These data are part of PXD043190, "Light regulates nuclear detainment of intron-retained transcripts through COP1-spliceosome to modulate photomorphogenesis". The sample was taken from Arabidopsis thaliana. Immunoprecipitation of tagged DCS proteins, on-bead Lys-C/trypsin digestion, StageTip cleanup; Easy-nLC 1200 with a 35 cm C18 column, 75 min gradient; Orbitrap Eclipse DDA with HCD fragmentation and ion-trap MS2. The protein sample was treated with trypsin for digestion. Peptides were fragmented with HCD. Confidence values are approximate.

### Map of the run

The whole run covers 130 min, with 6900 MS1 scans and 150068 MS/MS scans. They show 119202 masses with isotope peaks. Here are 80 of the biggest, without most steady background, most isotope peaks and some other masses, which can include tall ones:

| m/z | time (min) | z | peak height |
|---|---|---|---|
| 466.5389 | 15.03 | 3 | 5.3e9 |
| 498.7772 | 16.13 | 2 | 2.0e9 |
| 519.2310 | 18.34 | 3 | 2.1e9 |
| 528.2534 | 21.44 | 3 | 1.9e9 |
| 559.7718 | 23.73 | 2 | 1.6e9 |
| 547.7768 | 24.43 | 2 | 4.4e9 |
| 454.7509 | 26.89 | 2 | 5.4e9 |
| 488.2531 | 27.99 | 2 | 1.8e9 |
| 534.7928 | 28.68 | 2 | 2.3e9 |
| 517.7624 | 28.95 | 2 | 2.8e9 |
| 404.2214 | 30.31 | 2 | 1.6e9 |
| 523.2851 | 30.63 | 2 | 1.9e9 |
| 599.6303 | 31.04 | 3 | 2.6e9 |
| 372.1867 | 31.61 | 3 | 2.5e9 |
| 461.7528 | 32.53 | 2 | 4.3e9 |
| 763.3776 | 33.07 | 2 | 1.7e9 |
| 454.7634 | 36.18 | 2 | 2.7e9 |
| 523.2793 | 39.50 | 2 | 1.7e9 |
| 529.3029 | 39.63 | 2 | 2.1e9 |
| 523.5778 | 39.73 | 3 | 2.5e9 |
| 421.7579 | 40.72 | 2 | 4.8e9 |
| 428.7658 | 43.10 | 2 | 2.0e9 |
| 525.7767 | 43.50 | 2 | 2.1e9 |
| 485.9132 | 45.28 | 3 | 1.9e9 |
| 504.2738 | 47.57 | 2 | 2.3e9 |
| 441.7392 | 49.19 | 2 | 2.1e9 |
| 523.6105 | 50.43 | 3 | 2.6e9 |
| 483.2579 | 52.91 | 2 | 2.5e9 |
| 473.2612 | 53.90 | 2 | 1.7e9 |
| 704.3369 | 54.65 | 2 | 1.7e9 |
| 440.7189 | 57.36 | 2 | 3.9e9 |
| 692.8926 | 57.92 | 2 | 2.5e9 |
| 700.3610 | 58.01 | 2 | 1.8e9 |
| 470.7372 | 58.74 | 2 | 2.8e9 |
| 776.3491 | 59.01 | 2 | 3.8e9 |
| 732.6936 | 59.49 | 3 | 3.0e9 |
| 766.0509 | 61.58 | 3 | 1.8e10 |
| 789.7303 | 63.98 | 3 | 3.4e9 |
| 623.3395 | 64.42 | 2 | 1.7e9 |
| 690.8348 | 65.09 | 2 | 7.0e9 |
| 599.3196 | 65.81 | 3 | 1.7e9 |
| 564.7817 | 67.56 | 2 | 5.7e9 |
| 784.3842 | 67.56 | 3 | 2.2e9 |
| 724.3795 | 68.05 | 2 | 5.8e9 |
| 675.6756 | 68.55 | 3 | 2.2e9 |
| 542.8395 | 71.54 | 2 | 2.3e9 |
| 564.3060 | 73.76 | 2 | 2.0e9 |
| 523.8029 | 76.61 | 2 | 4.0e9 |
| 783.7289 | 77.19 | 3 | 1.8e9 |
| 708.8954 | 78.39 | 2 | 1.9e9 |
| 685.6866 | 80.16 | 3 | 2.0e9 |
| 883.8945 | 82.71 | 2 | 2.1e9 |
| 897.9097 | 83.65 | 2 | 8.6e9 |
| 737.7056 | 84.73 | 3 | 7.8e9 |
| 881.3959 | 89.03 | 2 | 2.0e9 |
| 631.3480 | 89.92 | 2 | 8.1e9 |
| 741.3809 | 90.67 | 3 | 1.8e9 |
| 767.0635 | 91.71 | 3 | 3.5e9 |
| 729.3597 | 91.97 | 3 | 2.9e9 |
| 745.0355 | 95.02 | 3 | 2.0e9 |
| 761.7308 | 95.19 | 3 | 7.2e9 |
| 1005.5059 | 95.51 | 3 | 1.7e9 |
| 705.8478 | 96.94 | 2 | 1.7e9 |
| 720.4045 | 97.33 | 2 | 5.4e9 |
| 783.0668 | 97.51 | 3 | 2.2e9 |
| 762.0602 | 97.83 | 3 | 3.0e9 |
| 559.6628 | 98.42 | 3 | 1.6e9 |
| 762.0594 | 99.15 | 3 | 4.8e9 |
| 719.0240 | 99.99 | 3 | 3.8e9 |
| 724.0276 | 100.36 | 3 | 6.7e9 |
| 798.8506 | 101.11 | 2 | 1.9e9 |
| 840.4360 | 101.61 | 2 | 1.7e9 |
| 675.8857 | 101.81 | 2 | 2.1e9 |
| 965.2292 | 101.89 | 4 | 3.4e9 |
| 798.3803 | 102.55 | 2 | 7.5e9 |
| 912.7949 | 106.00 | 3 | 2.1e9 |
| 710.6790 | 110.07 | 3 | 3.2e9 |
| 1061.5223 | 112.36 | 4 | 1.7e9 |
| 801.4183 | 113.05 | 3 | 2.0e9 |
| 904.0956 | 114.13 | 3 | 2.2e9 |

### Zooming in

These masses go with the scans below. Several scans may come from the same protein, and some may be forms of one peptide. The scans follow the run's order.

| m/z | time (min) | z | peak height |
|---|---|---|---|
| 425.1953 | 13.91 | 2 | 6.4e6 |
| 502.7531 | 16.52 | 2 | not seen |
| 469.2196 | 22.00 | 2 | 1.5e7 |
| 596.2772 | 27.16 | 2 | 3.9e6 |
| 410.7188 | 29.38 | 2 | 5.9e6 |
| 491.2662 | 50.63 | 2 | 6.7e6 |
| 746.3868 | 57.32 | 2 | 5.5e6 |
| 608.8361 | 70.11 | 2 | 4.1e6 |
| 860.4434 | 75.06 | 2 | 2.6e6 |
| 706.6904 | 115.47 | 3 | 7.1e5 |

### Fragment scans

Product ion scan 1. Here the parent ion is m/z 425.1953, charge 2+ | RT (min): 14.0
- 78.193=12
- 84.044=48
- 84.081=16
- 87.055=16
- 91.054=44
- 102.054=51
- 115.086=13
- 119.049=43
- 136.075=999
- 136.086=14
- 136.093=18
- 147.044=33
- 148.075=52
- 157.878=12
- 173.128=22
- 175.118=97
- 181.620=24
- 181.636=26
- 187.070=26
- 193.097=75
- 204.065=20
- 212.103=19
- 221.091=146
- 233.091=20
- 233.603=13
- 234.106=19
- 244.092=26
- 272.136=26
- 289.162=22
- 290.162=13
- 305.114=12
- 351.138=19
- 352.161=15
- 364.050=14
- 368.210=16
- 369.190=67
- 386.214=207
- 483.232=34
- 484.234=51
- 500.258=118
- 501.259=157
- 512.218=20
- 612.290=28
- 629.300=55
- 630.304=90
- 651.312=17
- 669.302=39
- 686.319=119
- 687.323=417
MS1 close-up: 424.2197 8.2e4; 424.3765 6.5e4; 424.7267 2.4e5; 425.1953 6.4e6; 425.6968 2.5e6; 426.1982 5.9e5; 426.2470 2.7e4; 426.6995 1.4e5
What each peak is:
- 175.118: y1
- 289.162: y2
- 386.214: y3
- 500.258: y4
- 629.300: y5
- 686.319: y6
- 221.091: b2
- 272.136: y2-NH3
- 369.190: y3-NH3
- 483.232: y4-NH3
- 193.097: a2
- 187.070: internal GE
- 212.103: internal NP
- 244.092: internal EN
- 84.044: imm E-H2O
- 87.055: imm N
- 102.054: imm E
- 136.075: imm Y
Best match: YGENPNR
Conf.: firm
Source protein: Glycine--tRNA ligase, chloroplastic/mitochondrial 2 (EDD1, Q8L785)

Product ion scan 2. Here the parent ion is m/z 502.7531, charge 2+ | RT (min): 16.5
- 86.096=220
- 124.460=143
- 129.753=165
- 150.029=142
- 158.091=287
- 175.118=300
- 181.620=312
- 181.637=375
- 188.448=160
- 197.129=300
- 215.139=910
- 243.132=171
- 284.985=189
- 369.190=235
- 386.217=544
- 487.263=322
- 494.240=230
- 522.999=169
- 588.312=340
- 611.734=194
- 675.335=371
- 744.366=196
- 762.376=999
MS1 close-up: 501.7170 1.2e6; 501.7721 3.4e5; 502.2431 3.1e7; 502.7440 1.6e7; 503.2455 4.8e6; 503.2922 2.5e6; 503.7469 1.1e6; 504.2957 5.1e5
What each peak is:
- 175.118: y1
- 386.217: y3
- 487.263: y4
- 588.312: y5
- 675.335: y6
- 762.376: y7
- 243.132: b2
- 158.091: y1-NH3
- 369.190: y3-NH3
- 744.366: y7-H2O
- 215.139: a2
- 494.240: p-NH3^2+
- 86.096: imm L/I
Best match: ELSSTTPNR
Conf.: firm
Source protein: HnRNP-like protein (At4g26650, Q9SU99)

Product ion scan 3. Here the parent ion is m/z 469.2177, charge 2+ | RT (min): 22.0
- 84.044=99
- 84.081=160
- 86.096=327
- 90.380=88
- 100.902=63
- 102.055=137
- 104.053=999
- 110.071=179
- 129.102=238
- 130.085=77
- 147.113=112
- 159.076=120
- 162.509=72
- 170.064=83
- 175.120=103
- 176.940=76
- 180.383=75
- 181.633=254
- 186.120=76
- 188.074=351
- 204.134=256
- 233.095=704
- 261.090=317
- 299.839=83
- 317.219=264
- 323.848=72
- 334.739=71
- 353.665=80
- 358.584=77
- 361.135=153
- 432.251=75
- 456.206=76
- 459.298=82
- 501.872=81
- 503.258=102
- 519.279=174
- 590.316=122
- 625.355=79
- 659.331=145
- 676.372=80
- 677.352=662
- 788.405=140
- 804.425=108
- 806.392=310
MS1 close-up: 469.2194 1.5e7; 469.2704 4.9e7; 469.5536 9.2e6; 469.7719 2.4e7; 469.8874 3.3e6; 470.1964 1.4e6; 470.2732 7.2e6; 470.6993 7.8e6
What each peak is:
- 147.113: y1
- 204.134: y2
- 317.219: y3
- 432.251: y4
- 519.279: y5
- 590.316: y6
- 677.352: y7
- 806.392: y8
- 261.090: b2
- 129.102: y1-H2O
- 130.085: y1-NH3
- 659.331: y7-H2O
- 233.095: a2
- 159.076: internal SA
- 361.135: internal SASD
- 84.044: imm E-H2O
- 84.081: imm K-NH3
- 86.096: imm L/I
- 102.055: imm E
- 104.053: imm M
Best match: MESASDLGK
Conf.: firm
Source protein: HnRNP-like protein (At4g26650, Q9SU99)

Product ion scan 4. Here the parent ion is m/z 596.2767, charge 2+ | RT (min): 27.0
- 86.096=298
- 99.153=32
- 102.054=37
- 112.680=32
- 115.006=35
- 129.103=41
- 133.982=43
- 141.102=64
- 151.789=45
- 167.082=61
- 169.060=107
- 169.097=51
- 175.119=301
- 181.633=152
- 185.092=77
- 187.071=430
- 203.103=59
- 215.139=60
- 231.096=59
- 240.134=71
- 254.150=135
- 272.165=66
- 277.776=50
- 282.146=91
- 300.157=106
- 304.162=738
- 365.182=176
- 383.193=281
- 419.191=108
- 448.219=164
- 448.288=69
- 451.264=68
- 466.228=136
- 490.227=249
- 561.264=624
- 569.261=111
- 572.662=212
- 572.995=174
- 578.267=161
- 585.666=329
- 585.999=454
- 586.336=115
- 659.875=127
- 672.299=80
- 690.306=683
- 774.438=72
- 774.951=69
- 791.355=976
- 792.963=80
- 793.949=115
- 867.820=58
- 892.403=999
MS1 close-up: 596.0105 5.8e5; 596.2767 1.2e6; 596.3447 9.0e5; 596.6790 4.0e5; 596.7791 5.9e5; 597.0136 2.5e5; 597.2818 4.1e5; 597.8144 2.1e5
What each peak is:
- 175.119: y1
- 304.162: y2
- 419.191: y3
- 490.227: y4
- 561.264: y5
- 690.306: y6
- 791.355: y7
- 892.403: y8
- 187.071: b2
- 300.157: b3
- 672.299: y6-H2O
- 169.060: b2-H2O
- 282.146: b3-H2O
- 383.193: b4-H2O
- 102.054: a1
- 185.092: internal TT-H2O
- 203.103: internal TT
- 215.139: internal LT
- 86.096: imm L/I
Best match: EGLTTEAADER
Conf.: firm
Source protein: ATPase 11, plasma membrane-type (AHA11, Q9LV11)

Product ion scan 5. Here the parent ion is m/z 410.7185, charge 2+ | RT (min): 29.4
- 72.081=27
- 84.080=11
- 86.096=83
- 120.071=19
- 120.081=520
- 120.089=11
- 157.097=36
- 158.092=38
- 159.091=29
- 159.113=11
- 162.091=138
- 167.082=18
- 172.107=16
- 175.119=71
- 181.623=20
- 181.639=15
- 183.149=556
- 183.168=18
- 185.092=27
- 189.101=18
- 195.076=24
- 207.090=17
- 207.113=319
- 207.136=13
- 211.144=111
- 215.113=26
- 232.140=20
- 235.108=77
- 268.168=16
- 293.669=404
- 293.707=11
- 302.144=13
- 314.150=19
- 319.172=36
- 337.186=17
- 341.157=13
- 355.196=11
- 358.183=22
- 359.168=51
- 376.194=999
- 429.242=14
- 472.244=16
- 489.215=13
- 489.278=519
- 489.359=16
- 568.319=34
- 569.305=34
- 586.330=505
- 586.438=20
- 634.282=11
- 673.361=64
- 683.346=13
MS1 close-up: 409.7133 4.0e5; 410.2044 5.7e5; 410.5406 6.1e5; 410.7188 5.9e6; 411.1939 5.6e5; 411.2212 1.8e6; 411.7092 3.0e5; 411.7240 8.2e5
What each peak is:
- 175.119: y1
- 232.140: y2
- 319.172: y3
- 376.194: y4
- 489.278: y5
- 586.330: y6
- 293.669: y6^2+
- 673.361: y7
- 337.186: y7^2+
- 235.108: b2
- 158.092: y1-NH3
- 215.113: y2-NH3
- 302.144: y3-NH3
- 358.183: y4-H2O
- 359.168: y4-NH3
- 568.319: y6-H2O
- 569.305: y6-NH3
- 314.150: b3-H2O
- 207.113: a2
- 157.097: internal SP-CO
- 167.082: internal SP-H2O
- 183.149: internal PI-CO
- 185.092: internal SP
- 211.144: internal PI
- 268.168: internal PIG
- 355.196: internal SPIG
- 86.096: imm L/I
- 120.081: imm F
Best match: FSPIGSGR
Conf.: firm
Source protein: HnRNP-like protein (At4g26650, Q9SU99)

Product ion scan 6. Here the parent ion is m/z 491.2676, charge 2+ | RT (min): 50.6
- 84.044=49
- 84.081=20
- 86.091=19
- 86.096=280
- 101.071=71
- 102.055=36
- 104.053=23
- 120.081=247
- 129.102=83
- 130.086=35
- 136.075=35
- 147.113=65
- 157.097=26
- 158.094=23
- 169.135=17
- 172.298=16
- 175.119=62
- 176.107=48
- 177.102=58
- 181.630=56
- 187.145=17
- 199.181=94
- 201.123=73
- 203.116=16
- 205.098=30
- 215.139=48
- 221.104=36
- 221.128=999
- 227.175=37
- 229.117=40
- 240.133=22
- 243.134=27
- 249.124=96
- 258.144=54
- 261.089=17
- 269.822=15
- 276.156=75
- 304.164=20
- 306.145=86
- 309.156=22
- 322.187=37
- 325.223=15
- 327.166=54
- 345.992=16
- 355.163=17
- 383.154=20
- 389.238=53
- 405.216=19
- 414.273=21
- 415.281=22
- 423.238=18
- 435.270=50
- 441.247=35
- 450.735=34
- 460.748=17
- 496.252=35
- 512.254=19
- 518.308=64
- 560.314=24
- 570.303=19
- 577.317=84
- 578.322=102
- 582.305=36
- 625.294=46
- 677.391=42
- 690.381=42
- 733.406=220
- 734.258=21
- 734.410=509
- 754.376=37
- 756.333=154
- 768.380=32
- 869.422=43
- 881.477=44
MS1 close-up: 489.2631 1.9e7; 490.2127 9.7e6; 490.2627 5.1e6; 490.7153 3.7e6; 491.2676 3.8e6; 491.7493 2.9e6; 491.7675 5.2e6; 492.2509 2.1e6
What each peak is:
- 147.113: y1
- 276.156: y2
- 389.238: y3
- 577.317: y5
- 733.406: y7
- 249.124: b2
- 306.145: b3
- 405.216: b4
- 129.102: y1-H2O
- 130.086: y1-NH3
- 258.144: y2-H2O
- 221.128: a2
- 157.097: internal GV
- 177.102: internal FG-CO
- 187.145: internal TL-CO
- 205.098: internal FG
- 215.139: internal TL
- 243.134: internal LE
- 304.164: internal FGV
- 84.044: imm E-H2O
- 84.081: imm K-NH3
- 86.096: imm L/I
- 102.055: imm E
- 120.081: imm F
Best match: TFGVSTLEK
Conf.: good
Source protein: ATPase 11, plasma membrane-type (AHA11, Q9LV11)
Further peaks fit a co-eluting peptide: IIMESSFR, 2+, precursor 491.75. Ions: y1 175.119, b2 227.175, y2 322.187, y4 496.252, y5 625.294, y6 756.333, y7 869.422

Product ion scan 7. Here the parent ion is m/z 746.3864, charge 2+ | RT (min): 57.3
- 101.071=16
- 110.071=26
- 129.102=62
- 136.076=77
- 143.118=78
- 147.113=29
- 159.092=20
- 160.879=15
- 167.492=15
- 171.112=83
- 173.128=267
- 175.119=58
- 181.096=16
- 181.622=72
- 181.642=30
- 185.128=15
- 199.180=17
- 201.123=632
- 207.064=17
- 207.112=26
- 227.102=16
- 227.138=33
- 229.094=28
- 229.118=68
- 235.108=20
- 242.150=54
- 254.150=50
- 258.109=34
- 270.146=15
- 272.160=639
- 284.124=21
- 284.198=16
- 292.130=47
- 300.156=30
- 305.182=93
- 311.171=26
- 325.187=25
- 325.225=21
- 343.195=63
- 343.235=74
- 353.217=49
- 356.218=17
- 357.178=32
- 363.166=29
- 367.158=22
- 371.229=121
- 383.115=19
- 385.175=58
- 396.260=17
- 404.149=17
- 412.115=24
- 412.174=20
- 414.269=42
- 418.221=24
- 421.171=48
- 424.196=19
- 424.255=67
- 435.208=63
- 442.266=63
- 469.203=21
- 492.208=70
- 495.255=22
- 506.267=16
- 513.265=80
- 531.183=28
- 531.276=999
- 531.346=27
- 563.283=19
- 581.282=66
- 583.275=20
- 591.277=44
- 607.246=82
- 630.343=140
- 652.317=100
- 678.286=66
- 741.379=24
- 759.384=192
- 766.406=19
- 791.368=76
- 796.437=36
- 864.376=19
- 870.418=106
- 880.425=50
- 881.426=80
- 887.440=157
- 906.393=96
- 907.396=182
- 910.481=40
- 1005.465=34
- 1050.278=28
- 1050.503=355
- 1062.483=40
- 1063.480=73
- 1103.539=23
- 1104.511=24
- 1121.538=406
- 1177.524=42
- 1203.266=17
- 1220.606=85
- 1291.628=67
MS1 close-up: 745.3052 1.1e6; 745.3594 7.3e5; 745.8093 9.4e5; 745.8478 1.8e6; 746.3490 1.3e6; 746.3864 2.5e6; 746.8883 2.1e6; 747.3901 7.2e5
What each peak is:
- 147.113: y1
- 305.182: y3
- 531.276: y5
- 630.343: y6
- 759.384: y7
- 887.440: y8
- 1050.503: y9
- 1121.538: y10
- 1220.606: y11
- 1291.628: y12
- 201.123: b2
- 272.160: b3
- 371.229: b4
- 442.266: b5
- 129.102: y1-H2O
- 513.265: y5-H2O
- 741.379: y7-H2O
- 870.418: y8-NH3
- 1103.539: y10-H2O
- 1104.511: y10-NH3
- 254.150: b3-H2O
- 353.217: b4-H2O
- 424.255: b5-H2O
- 173.128: a2
- 343.235: a4
- 414.269: a5
- 143.118: internal AV-CO
- 171.112: internal AV
- 185.128: internal LA
- 207.112: internal AY-CO
- 227.102: internal PE
- 229.118: internal EV
- 235.108: internal AY
- 242.150: internal AVA
- 258.109: internal QE
- 284.124: internal PEG
- 284.198: internal LAV
- 292.130: internal YQ
- 357.178: internal QEV
- 363.166: internal AYQ
- 421.171: internal YQE
- 492.208: internal AYQE
- 101.071: imm Q
- 136.076: imm Y
Best match: SLAVAYQEVPEGTK
Conf.: firm
Source protein: ATPase 11, plasma membrane-type (AHA11, Q9LV11)

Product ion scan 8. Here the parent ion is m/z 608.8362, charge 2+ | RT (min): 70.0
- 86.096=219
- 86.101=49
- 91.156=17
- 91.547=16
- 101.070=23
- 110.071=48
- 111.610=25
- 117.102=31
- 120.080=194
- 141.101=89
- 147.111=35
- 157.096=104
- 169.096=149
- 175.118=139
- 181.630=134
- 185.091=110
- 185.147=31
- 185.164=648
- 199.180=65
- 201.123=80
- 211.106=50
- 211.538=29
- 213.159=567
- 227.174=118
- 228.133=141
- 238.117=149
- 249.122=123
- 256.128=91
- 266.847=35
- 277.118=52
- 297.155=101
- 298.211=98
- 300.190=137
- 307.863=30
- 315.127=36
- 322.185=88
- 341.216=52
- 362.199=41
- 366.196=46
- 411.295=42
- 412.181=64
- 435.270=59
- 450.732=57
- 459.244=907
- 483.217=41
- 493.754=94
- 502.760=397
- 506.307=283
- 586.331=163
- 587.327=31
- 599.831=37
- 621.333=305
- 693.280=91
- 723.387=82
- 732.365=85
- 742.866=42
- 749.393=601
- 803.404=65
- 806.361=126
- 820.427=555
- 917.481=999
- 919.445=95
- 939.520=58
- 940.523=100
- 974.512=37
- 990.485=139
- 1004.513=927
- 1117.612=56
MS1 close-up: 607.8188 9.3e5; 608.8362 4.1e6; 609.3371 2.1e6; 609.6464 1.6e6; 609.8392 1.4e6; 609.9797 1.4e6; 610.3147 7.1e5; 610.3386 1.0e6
What each peak is:
- 175.118: y1
- 322.185: y2
- 435.270: y3
- 506.307: y4
- 621.333: y5
- 749.393: y6
- 820.427: y7
- 917.481: y8
- 459.244: y8^2+
- 1004.513: y9
- 502.760: y9^2+
- 213.159: b2
- 300.190: b3
- 732.365: y6-NH3
- 366.196: y6-H2O^2+
- 803.404: y7-NH3
- 450.732: y8-NH3^2+
- 493.754: y9-H2O^2+
- 185.164: a2
- 599.831: p-H2O^2+
- 141.101: internal PA-CO
- 157.096: internal SP-CO
- 169.096: internal PA
- 185.091: internal SP
- 201.123: internal LS
- 238.117: internal SPA-H2O
- 256.128: internal SPA
- 297.155: internal PAQ
- 315.127: internal AQD
- 412.181: internal PAQD
- 483.217: internal PAQDA
- 86.096: imm L/I
- 101.070: imm Q
- 120.080: imm F
Best match: VLSPAQDALFR
Conf.: firm
Source protein: Uncharacterized protein F8M21_160 (F8M21_160, Q9LXF5)

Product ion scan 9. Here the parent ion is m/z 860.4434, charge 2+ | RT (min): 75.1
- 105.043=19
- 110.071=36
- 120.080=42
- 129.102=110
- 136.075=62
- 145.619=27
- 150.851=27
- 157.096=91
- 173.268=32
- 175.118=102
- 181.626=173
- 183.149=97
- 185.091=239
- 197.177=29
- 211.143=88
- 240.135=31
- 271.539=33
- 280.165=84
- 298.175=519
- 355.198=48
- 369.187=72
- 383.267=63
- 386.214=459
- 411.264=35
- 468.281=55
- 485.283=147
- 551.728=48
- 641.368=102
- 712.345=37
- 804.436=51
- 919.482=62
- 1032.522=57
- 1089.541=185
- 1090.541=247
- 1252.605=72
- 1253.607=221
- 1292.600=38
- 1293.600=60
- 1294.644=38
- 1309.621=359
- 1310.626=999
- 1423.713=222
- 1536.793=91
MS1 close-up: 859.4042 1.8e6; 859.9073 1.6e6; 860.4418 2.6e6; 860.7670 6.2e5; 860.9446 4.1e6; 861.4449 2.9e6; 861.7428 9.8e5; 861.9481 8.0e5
What each peak is:
- 175.118: y1
- 386.214: y3
- 485.283: y4
- 641.368: y6
- 804.436: y7
- 1032.522: y9
- 1089.541: y10
- 1252.605: y11
- 1309.621: y12
- 185.091: b2
- 298.175: b3
- 411.264: b4
- 468.281: b5
- 369.187: y3-NH3
- 1292.600: y12-NH3
- 280.165: b3-H2O
- 157.096: a2
- 383.267: a4
- 183.149: internal PL-CO
- 211.143: internal PL
- 136.075: imm Y
- 1090.541: y10 M+1
Best match: SPLIGYGNNYGVVPNR
Conf.: firm
Source protein: HnRNP-like protein (At4g26650, Q9SU99)

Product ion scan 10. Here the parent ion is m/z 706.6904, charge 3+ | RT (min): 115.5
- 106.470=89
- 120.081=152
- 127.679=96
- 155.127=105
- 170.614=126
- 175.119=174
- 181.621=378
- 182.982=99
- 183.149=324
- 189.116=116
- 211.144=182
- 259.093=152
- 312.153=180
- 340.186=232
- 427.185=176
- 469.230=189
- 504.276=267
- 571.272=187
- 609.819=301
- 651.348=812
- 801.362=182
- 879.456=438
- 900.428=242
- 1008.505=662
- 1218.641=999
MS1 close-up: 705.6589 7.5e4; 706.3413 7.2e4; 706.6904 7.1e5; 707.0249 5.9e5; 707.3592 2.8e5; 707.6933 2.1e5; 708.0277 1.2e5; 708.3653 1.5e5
What each peak is:
- 175.119: y1
- 504.276: y4
- 651.348: y5
- 879.456: y7
- 1008.505: y8
- 1218.641: y10
- 609.819: y10^2+
- 801.362: b7
- 900.428: b8
- 312.153: b3-H2O
- 427.185: b4-H2O
- 183.149: internal PI-CO
- 211.144: internal PI
- 259.093: internal EE
- 340.186: internal PIE
- 469.230: internal PIEE
- 120.081: imm F
Best match: ETVDLENVPIEEVFESLR
Conf.: good
Source protein: ATPase 11, plasma membrane-type (AHA11, Q9LV11)

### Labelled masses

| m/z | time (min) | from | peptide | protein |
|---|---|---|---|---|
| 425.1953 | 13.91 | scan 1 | YGENPNR | EDD1 |
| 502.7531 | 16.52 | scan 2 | ELSSTTPNR | HnRNP-like protein (Q9SU99) |
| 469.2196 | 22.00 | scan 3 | MESASDLGK | HnRNP-like protein (Q9SU99) |
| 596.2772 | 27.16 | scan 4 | EGLTTEAADER | AHA11 |
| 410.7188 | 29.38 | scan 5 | FSPIGSGR | HnRNP-like protein (Q9SU99) |
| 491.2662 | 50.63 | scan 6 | TFGVSTLEK | AHA11 |
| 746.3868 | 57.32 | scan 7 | SLAVAYQEVPEGTK | AHA11 |
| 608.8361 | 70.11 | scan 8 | VLSPAQDALFR | Uncharacterized protein F8M21_160 (Q9LXF5) |
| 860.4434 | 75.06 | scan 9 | SPLIGYGNNYGVVPNR | HnRNP-like protein (Q9SU99) |
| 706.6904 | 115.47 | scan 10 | ETVDLENVPIEEVFESLR | AHA11 |

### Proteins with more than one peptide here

- Scans 2, 3, 5 and 9: 4 peptides of HnRNP-like protein (At4g26650, Q9SU99). These scans cover residues 1-9, 194-218 and 243-250 of its 524 residues.
- Scans 4, 6, 7 and 10: 4 peptides of ATPase 11, plasma membrane-type (AHA11, Q9LV11). These scans cover residues 14-31, 35-45, 461-474 and 744-752 of its 956 residues.